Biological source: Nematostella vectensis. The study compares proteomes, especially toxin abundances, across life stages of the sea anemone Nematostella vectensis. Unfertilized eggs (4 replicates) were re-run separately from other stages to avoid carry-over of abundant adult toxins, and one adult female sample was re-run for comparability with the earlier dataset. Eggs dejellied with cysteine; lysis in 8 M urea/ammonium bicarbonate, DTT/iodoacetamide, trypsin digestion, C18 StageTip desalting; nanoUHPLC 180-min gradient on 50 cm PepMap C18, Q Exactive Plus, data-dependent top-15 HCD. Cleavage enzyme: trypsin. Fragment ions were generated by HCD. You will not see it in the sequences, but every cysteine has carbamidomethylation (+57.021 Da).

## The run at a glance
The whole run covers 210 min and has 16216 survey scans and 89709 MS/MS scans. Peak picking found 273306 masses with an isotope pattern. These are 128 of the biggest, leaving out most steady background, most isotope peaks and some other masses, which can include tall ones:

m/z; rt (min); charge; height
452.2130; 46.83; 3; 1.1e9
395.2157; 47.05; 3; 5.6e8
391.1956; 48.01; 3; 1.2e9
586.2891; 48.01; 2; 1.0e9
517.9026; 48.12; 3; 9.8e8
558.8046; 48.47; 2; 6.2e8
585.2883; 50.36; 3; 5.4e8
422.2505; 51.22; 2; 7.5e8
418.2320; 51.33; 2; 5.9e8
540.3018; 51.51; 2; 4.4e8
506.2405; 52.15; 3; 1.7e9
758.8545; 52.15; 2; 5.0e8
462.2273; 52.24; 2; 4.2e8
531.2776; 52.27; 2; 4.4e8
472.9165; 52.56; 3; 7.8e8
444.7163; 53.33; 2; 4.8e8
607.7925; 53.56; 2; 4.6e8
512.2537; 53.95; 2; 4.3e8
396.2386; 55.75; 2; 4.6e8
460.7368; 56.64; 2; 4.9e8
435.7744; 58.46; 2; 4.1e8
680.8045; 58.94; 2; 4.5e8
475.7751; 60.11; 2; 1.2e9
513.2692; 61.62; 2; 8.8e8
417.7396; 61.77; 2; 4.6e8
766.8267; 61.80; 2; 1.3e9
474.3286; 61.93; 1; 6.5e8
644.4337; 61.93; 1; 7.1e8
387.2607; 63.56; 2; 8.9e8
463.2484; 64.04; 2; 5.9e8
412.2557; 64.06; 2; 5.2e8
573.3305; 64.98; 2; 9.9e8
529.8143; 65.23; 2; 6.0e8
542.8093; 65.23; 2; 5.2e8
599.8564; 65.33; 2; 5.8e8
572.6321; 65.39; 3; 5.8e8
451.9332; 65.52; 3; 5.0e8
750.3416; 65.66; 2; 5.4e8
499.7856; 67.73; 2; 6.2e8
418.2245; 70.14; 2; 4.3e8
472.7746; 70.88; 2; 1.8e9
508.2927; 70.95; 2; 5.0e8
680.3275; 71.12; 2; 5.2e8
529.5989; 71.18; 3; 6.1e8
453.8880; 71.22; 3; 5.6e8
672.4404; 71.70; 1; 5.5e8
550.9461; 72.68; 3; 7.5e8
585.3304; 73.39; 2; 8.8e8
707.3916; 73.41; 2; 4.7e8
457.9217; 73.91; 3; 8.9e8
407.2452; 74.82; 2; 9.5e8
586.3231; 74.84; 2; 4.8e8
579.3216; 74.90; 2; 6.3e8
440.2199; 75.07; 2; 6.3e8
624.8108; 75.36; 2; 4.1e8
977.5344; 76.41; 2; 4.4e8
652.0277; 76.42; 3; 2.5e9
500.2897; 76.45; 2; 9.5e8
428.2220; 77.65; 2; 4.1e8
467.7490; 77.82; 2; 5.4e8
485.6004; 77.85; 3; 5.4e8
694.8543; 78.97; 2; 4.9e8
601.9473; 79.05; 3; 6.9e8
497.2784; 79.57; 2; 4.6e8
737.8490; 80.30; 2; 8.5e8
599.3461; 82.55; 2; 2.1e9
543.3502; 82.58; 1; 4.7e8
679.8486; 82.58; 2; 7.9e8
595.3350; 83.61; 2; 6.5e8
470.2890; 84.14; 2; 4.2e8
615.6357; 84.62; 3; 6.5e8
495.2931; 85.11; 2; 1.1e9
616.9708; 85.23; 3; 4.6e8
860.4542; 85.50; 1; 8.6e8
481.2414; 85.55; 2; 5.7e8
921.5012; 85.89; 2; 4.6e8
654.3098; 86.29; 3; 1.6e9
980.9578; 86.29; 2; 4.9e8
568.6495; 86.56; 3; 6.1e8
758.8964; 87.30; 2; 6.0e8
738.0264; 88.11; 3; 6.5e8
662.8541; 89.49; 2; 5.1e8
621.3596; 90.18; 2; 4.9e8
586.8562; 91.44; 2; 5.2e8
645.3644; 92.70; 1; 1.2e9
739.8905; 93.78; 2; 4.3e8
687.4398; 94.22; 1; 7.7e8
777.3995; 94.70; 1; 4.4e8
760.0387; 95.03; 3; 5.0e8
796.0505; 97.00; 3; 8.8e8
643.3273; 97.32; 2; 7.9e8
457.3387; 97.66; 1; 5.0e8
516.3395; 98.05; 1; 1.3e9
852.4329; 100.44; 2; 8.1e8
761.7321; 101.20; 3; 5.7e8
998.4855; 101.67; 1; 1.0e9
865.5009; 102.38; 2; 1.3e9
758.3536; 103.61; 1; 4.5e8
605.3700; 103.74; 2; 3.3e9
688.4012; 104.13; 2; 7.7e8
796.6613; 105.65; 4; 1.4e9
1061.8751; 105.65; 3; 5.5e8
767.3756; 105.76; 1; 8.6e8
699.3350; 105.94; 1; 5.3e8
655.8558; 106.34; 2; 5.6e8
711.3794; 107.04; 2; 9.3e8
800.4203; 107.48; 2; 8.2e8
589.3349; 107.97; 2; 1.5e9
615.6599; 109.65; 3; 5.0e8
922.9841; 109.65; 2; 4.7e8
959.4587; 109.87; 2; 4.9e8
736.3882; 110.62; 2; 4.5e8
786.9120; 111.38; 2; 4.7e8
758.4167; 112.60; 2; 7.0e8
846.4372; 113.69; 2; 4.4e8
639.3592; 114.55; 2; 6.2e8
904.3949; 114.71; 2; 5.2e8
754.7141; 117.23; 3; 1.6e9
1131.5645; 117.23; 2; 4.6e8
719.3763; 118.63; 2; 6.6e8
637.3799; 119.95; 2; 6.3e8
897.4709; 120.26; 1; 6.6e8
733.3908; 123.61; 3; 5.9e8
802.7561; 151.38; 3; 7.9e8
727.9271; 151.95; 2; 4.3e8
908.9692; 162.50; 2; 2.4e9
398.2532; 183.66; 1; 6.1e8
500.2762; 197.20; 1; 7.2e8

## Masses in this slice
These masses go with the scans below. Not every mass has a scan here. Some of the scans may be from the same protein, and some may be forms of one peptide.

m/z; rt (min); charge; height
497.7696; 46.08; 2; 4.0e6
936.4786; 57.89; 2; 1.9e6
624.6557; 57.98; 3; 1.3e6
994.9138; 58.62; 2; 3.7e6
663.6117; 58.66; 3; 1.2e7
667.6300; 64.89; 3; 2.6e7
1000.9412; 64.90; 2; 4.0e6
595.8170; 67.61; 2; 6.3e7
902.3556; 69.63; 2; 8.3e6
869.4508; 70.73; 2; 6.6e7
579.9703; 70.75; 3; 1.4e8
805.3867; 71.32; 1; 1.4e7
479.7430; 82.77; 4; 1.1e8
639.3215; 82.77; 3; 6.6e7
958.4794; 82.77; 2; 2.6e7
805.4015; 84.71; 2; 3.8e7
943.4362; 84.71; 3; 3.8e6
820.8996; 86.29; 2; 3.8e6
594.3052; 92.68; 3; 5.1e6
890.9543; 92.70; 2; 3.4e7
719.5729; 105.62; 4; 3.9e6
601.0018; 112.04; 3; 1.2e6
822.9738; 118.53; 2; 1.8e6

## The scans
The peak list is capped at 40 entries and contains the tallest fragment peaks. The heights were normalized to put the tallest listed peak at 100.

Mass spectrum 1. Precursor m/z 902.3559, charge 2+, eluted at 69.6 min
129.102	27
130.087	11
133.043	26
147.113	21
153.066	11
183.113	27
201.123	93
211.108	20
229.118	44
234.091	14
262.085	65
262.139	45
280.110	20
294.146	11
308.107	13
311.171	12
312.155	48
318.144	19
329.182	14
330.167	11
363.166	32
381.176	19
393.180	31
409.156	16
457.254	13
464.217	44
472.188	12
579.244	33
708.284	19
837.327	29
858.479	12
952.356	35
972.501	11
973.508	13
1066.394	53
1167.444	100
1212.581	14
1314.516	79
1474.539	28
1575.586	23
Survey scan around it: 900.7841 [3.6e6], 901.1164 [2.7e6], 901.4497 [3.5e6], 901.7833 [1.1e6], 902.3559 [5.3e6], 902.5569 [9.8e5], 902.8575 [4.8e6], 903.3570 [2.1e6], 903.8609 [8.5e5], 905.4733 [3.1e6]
Top candidate: EVTCFTNDEEDAMDK
Reliability: 99%
Competing matches: none
Fragment matches:
147.113 → y1
262.139 → y2
393.180 → y3
464.217 → y4
579.244 → y5
708.284 → y6
837.327 → y7
952.356 → y8
1066.394 → y9
1167.444 → y10
1314.516 → y11
1474.539 → y12
1575.586 → y13
229.118 → b2
330.167 → b3
129.102 → y1-H2O
130.087 → y1-NH3
211.108 → b2-H2O
312.155 → b3-H2O
472.188 → b4-H2O
201.123 → a2
234.091 → internal TC-CO
262.085 → internal TC
280.110 → internal CF-CO
308.107 → internal CF
363.166 → internal FTN
409.156 → internal TCF
133.043 → imm(C(cam))

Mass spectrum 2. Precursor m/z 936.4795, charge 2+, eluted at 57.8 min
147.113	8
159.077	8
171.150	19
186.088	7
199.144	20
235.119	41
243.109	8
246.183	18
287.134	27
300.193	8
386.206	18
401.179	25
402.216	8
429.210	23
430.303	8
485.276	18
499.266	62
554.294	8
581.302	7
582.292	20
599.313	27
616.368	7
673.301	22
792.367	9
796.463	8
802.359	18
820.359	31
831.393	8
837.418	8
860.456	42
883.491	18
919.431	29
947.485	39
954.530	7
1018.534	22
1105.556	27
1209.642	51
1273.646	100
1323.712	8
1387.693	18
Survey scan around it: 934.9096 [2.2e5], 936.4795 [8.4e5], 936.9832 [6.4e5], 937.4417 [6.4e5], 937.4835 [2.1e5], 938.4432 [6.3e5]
Top candidate: VVTGQNPASASPM[+15.9949]GEAIVK
Reliability: 98%
Competing matches: none
Fragment matches:
147.113 → y1
246.183 → y2
430.303 → y4
616.368 → y6
860.456 → y8
947.485 → y9
1018.534 → y10
1105.556 → y11
1273.646 → y13
1387.693 → y14
837.418 → y17^2+
199.144 → b2
300.193 → b3
485.276 → b5
599.313 → b6
796.463 → y8-CH4SO
883.491 → y9-CH4SO
954.530 → y10-CH4SO
1209.642 → y13-CH4SO
581.302 → b6-H2O
582.292 → b6-NH3
171.150 → a2
159.077 → internal TG
186.088 → internal GQ
243.109 → internal QN
287.134 → internal TGQ
386.206 → internal VTGQ
401.179 → internal TGQN

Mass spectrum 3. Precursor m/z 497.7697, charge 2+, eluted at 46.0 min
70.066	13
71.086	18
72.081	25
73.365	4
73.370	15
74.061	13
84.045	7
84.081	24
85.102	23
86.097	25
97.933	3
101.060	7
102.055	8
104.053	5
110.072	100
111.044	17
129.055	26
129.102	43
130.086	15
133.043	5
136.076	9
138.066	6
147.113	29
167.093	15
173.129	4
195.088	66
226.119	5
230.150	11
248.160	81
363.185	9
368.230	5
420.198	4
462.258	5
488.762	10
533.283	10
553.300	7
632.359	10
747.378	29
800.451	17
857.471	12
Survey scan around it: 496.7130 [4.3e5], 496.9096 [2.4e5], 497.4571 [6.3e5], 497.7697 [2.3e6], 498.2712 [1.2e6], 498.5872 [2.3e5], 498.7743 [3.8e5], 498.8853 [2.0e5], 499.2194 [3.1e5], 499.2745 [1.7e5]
Top candidate: HGPAGIVDTK
Reliability: 99%
Competing matches: none
Fragment matches:
147.113 → y1
248.160 → y2
363.185 → y3
462.258 → y4
800.451 → y8
857.471 → y9
195.088 → b2
420.198 → b5
533.283 → b6
747.378 → b8
129.102 → y1-H2O
130.086 → y1-NH3
230.150 → y2-H2O
167.093 → a2
488.762 → precursor-H2O^2+
226.119 → internal GPA
553.300 → internal PAGIVD
70.066 → imm(P)
72.081 → imm(V)
74.061 → imm(T)
84.081 → imm(K-NH3)
86.097 → imm(L/I)
110.072 → imm(H)

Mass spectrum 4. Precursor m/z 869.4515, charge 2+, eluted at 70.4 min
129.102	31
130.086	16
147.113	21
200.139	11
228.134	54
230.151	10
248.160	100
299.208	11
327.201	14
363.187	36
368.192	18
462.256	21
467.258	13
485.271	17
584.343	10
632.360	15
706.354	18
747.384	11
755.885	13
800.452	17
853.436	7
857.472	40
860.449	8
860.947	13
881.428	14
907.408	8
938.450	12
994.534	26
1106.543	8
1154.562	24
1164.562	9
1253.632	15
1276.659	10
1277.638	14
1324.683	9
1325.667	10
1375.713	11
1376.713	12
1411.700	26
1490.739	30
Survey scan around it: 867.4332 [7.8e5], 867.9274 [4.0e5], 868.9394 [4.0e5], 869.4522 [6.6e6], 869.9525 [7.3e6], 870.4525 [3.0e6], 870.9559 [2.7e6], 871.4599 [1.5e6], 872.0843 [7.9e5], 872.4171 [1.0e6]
Compared with scan 3, this peptide measures about 743.36 Da heavier. The peaks in common include scan 3's y1, y2, y3, y4, y8 and y9. Moved by the same mass: that scan's b2 to 938.450 (b10 here), b8 to 1490.739 (b16 here).
Top candidate: GGIVSAVCHGPAGIVDTK
Reliability: 99%
Competing matches: none
Fragment matches:
147.113 → y1
248.160 → y2
363.187 → y3
462.256 → y4
632.360 → y6
800.452 → y8
857.472 → y9
994.534 → y10
1154.562 → y11
1253.632 → y12
1411.700 → y14
706.354 → y14^2+
755.885 → y15^2+
228.134 → b3
327.201 → b4
485.271 → b6
584.343 → b7
881.428 → b9
938.450 → b10
1106.543 → b12
1375.713 → b15
1490.739 → b16
129.102 → y1-H2O
130.086 → y1-NH3
230.151 → y2-H2O
467.258 → b6-H2O
200.139 → a3
299.208 → a4
853.436 → a9
860.449 → precursor-H2O^2+
860.947 → precursor-H2O^2+ isotope
1376.713 → b15 isotope

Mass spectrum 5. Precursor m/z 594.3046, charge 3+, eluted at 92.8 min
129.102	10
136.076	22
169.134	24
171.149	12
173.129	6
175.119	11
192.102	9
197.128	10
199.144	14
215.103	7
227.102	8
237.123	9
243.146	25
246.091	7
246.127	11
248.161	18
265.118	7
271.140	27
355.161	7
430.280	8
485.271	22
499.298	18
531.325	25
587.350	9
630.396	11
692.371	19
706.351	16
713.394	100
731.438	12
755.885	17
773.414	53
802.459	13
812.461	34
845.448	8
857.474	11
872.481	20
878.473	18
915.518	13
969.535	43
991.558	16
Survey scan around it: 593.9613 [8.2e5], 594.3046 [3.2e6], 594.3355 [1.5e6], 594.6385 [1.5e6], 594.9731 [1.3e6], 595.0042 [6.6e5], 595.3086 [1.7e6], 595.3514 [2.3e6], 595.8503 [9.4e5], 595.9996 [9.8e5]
Top candidate: [+43.0058]-GGIVSAVCHGPAGIVDTK
Reliability: 30%
Competing matches: none
Fragment matches:
248.161 → y2
857.474 → y9
706.351 → y14^2+
755.885 → y15^2+
271.140 → b3
129.102 → y1-H2O
243.146 → a3

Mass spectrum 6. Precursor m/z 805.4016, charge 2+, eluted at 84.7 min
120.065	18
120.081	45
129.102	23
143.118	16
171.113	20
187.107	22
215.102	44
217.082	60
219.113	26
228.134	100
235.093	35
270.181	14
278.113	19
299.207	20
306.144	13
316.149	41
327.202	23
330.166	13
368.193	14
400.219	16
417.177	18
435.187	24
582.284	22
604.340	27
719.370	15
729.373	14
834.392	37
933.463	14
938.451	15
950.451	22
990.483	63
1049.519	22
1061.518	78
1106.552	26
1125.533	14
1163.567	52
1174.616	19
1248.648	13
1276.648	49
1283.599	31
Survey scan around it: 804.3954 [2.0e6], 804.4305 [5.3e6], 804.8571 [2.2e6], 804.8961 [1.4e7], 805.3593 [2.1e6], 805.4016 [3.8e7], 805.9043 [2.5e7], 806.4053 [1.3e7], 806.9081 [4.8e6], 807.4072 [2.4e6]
Relative to scan 4, the neutral mass is about 128.10 Da lighter. The peaks in common include scan 4's b3, b4 and b10. Shifted by that mass: that scan's y2 to 120.065 (y1 here), y3 to 235.093 (y2 here), y9 to 729.373 (y8 here), y12 to 1125.533 (y11 here), y14 to 1283.599 (y13 here).
Top candidate: GGIVSAVCHGPAGIVDT
Reliability: 99%
Competing matches: none
Fragment matches:
120.065 → y1
235.093 → y2
729.373 → y8
1125.533 → y11
1283.599 → y13
228.134 → b3
327.202 → b4
938.451 → b10
1163.567 → b13
582.284 → b13^2+
1276.648 → b14
217.082 → y2-H2O
316.149 → y3-H2O
299.207 → a4
1248.648 → a14
143.118 → internal GI-CO
171.113 → internal GI
187.107 → internal VS
215.102 → internal VD
270.181 → internal GIV

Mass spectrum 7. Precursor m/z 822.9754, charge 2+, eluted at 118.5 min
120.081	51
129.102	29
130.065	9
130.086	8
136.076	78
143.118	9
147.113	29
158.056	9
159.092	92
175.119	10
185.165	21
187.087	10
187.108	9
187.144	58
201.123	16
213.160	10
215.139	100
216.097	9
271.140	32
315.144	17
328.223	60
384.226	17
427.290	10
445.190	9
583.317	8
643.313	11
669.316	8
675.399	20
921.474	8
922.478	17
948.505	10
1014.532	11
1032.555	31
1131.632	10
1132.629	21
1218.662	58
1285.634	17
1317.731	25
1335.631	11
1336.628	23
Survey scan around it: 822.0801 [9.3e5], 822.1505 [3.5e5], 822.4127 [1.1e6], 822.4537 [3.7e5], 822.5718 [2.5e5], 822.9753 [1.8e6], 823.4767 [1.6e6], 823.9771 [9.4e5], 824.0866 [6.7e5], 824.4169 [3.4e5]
Top candidate: TLLVSVDEITTNIVK
Reliability: 99%
Competing matches: none
Fragment matches:
147.113 → y1
675.399 → y6
1032.555 → y9
1131.632 → y10
1218.662 → y11
1317.731 → y12
215.139 → b2
328.223 → b3
427.290 → b4
129.102 → y1-H2O
130.086 → y1-NH3
1014.532 → y9-H2O
187.144 → a2
185.165 → internal LV-CO
187.108 → internal VS
213.160 → internal LV
216.097 → internal TN

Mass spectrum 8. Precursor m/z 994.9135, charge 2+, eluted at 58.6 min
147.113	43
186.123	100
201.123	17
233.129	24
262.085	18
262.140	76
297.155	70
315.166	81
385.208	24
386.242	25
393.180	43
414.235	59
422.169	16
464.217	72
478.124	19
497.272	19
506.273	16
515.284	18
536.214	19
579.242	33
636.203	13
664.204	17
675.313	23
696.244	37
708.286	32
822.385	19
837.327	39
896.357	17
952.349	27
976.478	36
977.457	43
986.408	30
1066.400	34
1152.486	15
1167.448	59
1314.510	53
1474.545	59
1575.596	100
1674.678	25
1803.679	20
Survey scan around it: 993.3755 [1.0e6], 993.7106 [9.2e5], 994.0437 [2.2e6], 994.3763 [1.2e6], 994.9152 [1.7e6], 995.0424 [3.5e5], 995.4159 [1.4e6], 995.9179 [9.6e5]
Against scan 1, this peptide measures about 185.12 Da heavier. Shared peaks include that scan's y6, y7, y8, y9, y10, y11, y12 and y13. Shifted by that mass: that scan's b2 to 414.235 (b4 here), b3 to 515.284 (b5 here).
Top candidate: GKEVTCFTNDEEDAMDK
Reliability: 99%
Competing matches: none
Fragment matches:
147.113 → y1
262.140 → y2
393.180 → y3
464.217 → y4
579.242 → y5
708.286 → y6
837.327 → y7
952.349 → y8
1066.400 → y9
1167.448 → y10
1314.510 → y11
1474.545 → y12
1575.596 → y13
186.123 → b2
315.166 → b3
414.235 → b4
515.284 → b5
675.313 → b6
822.385 → b7
297.155 → b3-H2O
497.272 → b5-H2O
386.242 → a4
986.408 → precursor-NH3^2+
201.123 → internal VT
262.085 → internal TC

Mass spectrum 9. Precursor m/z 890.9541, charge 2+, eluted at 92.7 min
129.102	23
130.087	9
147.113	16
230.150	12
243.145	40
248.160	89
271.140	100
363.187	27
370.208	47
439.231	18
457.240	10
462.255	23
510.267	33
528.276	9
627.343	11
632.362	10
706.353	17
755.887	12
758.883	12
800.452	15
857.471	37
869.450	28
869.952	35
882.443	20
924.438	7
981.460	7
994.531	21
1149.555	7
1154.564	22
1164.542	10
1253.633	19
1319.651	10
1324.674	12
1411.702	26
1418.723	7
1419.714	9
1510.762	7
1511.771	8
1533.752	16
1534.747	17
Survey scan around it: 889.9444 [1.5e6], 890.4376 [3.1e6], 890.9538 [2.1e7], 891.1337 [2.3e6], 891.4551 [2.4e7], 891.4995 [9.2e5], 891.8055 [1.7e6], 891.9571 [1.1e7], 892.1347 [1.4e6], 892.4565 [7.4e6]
Compared with scan 4, the neutral mass is about 43.01 Da heavier. Recurring here: that scan's y8, y9, y10, y11, y12, y14, y14^2+ and y15^2+. Moved by the same mass: scan 4's b3 to 271.140, b4 to 370.208, b6 to 528.276, b7 to 627.343, b9 to 924.438.
Top candidate: [+43.0058]-GGIVSAVCHGPAGIVDTK
Reliability: 75%
Competing matches: none
Fragment matches:
147.113 → y1
248.160 → y2
363.187 → y3
462.255 → y4
632.362 → y6
800.452 → y8
857.471 → y9
994.531 → y10
1154.564 → y11
1253.633 → y12
1324.674 → y13
1411.702 → y14
706.353 → y14^2+
1510.762 → y15
755.887 → y15^2+
271.140 → b3
370.208 → b4
457.240 → b5
528.276 → b6
627.343 → b7
924.438 → b9
981.460 → b10
1149.555 → b12
1319.651 → b14
1418.723 → b15
1533.752 → b16
129.102 → y1-H2O
130.087 → y1-NH3
230.150 → y2-H2O
439.231 → b5-H2O
510.267 → b6-H2O
243.145 → a3
882.443 → precursor-NH3^2+
1511.771 → y15 isotope
1534.747 → b16 isotope

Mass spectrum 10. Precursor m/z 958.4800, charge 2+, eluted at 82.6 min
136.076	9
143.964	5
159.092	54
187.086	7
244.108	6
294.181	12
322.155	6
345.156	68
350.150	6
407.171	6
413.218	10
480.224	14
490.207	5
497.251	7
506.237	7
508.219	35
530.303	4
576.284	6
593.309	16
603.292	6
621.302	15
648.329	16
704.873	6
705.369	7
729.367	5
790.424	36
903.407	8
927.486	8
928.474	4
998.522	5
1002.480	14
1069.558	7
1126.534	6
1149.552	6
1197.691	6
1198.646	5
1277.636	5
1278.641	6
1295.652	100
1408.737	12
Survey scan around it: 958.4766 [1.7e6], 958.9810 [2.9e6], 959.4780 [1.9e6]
Top candidate: TGWYLPEAAHPYHVFK
Reliability: 99%
Competing matches: none
Fragment matches:
294.181 → y2
530.303 → y4
790.424 → y6
927.486 → y7
998.522 → y8
1069.558 → y9
1295.652 → y11
648.329 → y11^2+
1408.737 → y12
704.873 → y12^2+
345.156 → b3
508.219 → b4
621.302 → b5
1126.534 → b10
1277.636 → y11-H2O
490.207 → b4-H2O
603.292 → b5-H2O
480.224 → a4
593.309 → a5
244.108 → internal GW
322.155 → internal WY-CO
350.150 → internal WY
407.171 → internal GWY
497.251 → internal PYHV
506.237 → internal PEAAH
136.076 → imm(Y)
159.092 → imm(W)
705.369 → y12^2+ isotope
1278.641 → y11-H2O isotope

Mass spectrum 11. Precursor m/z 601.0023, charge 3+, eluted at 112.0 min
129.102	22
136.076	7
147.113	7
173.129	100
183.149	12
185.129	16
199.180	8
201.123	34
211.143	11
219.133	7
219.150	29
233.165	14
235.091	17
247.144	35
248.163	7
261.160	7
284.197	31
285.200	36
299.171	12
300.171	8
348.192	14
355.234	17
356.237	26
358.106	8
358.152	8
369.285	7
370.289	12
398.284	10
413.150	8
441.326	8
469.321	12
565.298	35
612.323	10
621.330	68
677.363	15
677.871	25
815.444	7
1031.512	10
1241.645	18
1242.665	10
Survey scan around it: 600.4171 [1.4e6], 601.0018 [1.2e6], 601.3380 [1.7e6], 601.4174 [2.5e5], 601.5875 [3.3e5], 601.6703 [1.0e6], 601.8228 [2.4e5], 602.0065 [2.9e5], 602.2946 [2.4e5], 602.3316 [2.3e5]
Top candidate: SLFVLPLTDHLPGYTK
Reliability: 99%
Competing matches: none
Fragment matches:
147.113 → y1
248.163 → y2
565.298 → y5
815.444 → y7
1031.512 → y9
1241.645 → y11
621.330 → y11^2+
677.871 → y12^2+
201.123 → b2
348.192 → b3
129.102 → y1-H2O
612.323 → y11-H2O^2+
173.129 → a2
183.149 → internal LP-CO
211.143 → internal LP
219.150 → internal FV-CO
233.165 → internal LF-CO
247.144 → internal FV
261.160 → internal LF
677.363 → internal PLTDHL
136.076 → imm(Y)

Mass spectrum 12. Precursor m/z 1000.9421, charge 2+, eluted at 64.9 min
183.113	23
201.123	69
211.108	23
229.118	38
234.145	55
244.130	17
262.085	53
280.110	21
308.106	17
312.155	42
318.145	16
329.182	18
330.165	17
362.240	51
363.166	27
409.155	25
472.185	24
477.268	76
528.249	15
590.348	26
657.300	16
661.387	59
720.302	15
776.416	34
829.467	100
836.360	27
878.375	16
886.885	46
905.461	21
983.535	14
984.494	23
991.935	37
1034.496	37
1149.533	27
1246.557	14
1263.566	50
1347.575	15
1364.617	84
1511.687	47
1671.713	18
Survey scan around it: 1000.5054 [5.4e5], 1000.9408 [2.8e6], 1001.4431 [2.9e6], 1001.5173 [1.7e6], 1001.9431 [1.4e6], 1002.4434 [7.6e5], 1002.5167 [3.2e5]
Top candidate: EVTCFTNDEEDAIDKSK
Reliability: 99%
Competing matches: none
Fragment matches:
234.145 → y2
362.240 → y3
477.268 → y4
590.348 → y5
661.387 → y6
776.416 → y7
905.461 → y8
1034.496 → y9
1149.533 → y10
1263.566 → y11
1364.617 → y12
1511.687 → y13
1671.713 → y14
836.360 → y14^2+
886.885 → y15^2+
229.118 → b2
330.165 → b3
1347.575 → y12-NH3
878.375 → y15-NH3^2+
211.108 → b2-H2O
312.155 → b3-H2O
472.185 → b4-H2O
720.302 → b6-H2O
201.123 → a2
991.935 → precursor-H2O^2+
244.130 → internal DK
262.085 → internal TC
280.110 → internal CF-CO
308.106 → internal CF
363.166 → internal FTN
409.155 → internal TCF

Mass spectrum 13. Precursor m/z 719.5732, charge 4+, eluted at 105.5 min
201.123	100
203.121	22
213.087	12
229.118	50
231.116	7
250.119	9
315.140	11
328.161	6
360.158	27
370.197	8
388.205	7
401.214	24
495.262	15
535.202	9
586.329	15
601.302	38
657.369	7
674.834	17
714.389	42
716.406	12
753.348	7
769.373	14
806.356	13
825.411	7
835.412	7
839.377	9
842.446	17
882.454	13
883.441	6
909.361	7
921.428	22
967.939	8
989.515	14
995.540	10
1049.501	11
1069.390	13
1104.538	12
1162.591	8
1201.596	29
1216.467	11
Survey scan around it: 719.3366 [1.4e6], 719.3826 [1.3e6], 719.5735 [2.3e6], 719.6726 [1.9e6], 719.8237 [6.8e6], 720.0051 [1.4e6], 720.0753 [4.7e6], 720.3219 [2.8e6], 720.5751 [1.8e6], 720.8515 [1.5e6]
Top candidate: DIMVCAGGHGPMWDFPDFQGAGKPER
Reliability: 99%
Competing matches: none
Fragment matches:
401.214 → y3
586.329 → y5
657.369 → y6
714.389 → y7
842.446 → y8
989.515 → y9
495.262 → y9^2+
1104.538 → y10
1201.596 → y11
601.302 → y11^2+
674.834 → y12^2+
967.939 → y17^2+
806.356 → y22^3+
839.377 → y23^3+
229.118 → b2
360.158 → b3
201.123 → a2
203.121 → internal MV-CO
213.087 → internal PD
231.116 → internal MV

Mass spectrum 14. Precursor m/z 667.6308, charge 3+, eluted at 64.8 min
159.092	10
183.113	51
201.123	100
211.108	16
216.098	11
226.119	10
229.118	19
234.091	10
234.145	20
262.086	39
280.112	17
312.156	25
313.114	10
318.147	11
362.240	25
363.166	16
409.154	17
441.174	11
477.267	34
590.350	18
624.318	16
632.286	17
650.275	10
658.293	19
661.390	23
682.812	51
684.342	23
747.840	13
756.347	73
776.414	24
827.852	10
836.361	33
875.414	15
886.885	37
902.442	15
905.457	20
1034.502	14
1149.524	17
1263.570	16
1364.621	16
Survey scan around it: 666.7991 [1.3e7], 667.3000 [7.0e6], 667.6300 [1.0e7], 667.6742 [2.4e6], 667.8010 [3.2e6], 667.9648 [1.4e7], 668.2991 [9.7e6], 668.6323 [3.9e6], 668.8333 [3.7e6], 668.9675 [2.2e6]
Same neutral mass as scan 12, in a different charge state and at about the same time. Shared peaks include scan 12's y7, y8, y9, y10, y11, y12, y14^2+ and y15^2+.
Top candidate: EVTCFTNDEEDAIDKSK
Reliability: 99%
Competing matches: none
Fragment matches:
234.145 → y2
362.240 → y3
477.267 → y4
590.350 → y5
661.390 → y6
776.414 → y7
905.457 → y8
1034.502 → y9
1149.524 → y10
1263.570 → y11
632.286 → y11^2+
1364.621 → y12
682.812 → y12^2+
756.347 → y13^2+
836.361 → y14^2+
886.885 → y15^2+
229.118 → b2
747.840 → y13-NH3^2+
827.852 → y14-NH3^2+
211.108 → b2-H2O
312.156 → b3-H2O
201.123 → a2
216.098 → internal TN
234.091 → internal TC-CO
262.086 → internal TC
363.166 → internal FTN
409.154 → internal TCF

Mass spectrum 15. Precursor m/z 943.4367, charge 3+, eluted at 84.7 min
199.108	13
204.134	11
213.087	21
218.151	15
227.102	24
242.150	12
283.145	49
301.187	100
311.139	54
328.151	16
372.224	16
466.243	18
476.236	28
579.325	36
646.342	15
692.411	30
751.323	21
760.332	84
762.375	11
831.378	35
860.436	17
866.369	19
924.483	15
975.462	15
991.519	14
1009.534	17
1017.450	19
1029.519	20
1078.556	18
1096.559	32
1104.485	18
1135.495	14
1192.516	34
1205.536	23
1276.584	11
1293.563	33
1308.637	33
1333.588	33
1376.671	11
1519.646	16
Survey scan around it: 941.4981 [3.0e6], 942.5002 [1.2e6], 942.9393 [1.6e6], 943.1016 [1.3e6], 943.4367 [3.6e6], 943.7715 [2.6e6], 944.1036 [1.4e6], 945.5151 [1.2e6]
Top candidate: NLTHILSTESPDPETGCDVDAVEEAK with an M+1 precursor
Reliability: 99%
Competing matches: none
Fragment matches:
218.151 → y2
476.236 → y4
646.342 → y6
860.436 → y8
975.462 → y9
1135.495 → y10
1192.516 → y11
1293.563 → y12
1519.646 → y14
760.332 → y14^2+
866.369 → y16^2+
466.243 → b4
579.325 → b5
692.411 → b6
1009.534 → b9
1096.559 → b10
1308.637 → b12
751.323 → y14-H2O^2+
991.519 → b9-H2O
1078.556 → b10-H2O
301.187 → a3
199.108 → internal PE-CO
213.087 → internal PD
227.102 → internal PE
328.151 → internal PET

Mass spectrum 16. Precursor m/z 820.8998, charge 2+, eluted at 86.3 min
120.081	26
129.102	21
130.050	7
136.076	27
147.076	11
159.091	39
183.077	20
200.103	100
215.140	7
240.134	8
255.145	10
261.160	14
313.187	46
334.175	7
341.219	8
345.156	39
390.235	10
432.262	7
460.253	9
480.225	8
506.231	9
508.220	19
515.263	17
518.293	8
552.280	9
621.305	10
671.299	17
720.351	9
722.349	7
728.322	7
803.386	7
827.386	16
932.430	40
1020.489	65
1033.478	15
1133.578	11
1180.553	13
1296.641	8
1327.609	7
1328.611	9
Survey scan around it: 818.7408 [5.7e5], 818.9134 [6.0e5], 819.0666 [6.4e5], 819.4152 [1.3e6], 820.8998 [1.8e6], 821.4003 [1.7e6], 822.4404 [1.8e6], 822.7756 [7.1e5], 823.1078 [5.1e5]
Compared with scan 10, this peptide measures about 275.16 Da lighter. Recurring here: scan 10's b3, b4 and b5. Moved by the same mass: that scan's y4 to 255.145 (y2 here), y6 to 515.263 (y4 here), y11 to 1020.489 (y9 here), y12 to 1133.578 (y10 here).
Top candidate: TGWYLPEAAHPYHV
Reliability: 80%
Competing matches: none
Fragment matches:
255.145 → y2
515.263 → y4
1020.489 → y9
1133.578 → y10
1296.641 → y11
345.156 → b3
508.220 → b4
621.305 → b5
480.225 → a4
136.076 → imm(Y)
159.091 → imm(W)

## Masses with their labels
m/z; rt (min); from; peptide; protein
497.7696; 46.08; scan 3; HGPAGIVDTK; DJ-1/PfpI domain-containing protein (A7SWG9)
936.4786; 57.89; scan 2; VVTGQNPASASPM[+15.9949]GEAIVK; DJ-1/PfpI domain-containing protein (A7SWG9)
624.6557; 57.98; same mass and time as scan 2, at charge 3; VVTGQNPASASPM[+15.9949]GEAIVK; DJ-1/PfpI domain-containing protein (A7SWG9)
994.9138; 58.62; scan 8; GKEVTCFTNDEEDAMDK; a variant or close relative of DJ-1/PfpI domain-containing protein (A7SWG9)
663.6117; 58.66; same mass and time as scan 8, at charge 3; GKEVTCFTNDEEDAMDK; a variant or close relative of DJ-1/PfpI domain-containing protein (A7SWG9)
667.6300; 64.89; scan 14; EVTCFTNDEEDAIDKSK; DJ-1/PfpI domain-containing protein (A7SWG9)
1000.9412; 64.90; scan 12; EVTCFTNDEEDAIDKSK; DJ-1/PfpI domain-containing protein (A7SWG9)
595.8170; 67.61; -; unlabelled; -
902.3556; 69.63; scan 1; EVTCFTNDEEDAMDK; a variant or close relative of DJ-1/PfpI domain-containing protein (A7SWG9)
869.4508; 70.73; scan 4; GGIVSAVCHGPAGIVDTK; DJ-1/PfpI domain-containing protein (A7SWG9)
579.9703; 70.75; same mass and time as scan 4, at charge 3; GGIVSAVCHGPAGIVDTK; DJ-1/PfpI domain-containing protein (A7SWG9)
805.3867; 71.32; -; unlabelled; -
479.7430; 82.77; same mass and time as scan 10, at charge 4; TGWYLPEAAHPYHVFK; DJ-1/PfpI domain-containing protein (A7SWG9)
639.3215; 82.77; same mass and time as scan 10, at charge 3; TGWYLPEAAHPYHVFK; DJ-1/PfpI domain-containing protein (A7SWG9)
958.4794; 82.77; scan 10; TGWYLPEAAHPYHVFK; DJ-1/PfpI domain-containing protein (A7SWG9)
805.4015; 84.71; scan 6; GGIVSAVCHGPAGIVDT; DJ-1/PfpI domain-containing protein (A7SWG9)
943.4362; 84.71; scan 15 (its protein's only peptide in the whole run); NLTHILSTESPDPETGCDVDAVEEAK with an M+1 precursor; Trafficking protein particle complex subunit 11 domain-containing protein (A7SY06) (rests on one peptide)
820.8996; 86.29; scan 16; TGWYLPEAAHPYHV (uncertain); DJ-1/PfpI domain-containing protein (A7SWG9), if the peptide is right
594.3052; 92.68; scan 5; [+43.0058]-GGIVSAVCHGPAGIVDTK (only a guess); DJ-1/PfpI domain-containing protein (A7SWG9), if the peptide is right
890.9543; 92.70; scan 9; [+43.0058]-GGIVSAVCHGPAGIVDTK (uncertain); DJ-1/PfpI domain-containing protein (A7SWG9), if the peptide is right
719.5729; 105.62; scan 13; DIMVCAGGHGPMWDFPDFQGAGKPER; DJ-1/PfpI domain-containing protein (A7SWG9)
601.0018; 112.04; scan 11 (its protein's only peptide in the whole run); SLFVLPLTDHLPGYTK; Trafficking protein particle complex subunit 11 domain-containing protein (A7SY06) (rests on one peptide)
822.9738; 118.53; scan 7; TLLVSVDEITTNIVK; Afadin (A7SV26)

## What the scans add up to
- Scans 1, 2, 3, 4, 6, 8, 10, 12, 13 and 14: 9 peptides of DJ-1/PfpI domain-containing protein (NEMVEDRAFT_v1g231045, A7SWG9) or of its close relatives. Scans 5, 9 and 16 may belong here too.
- Scans 11 and 15: 2 peptides of Trafficking protein particle complex subunit 11 domain-containing protein (NEMVEDRAFT_v1g219293, A7SY06). These scans cover residues 169-184 and 526-551 of its 599 residues.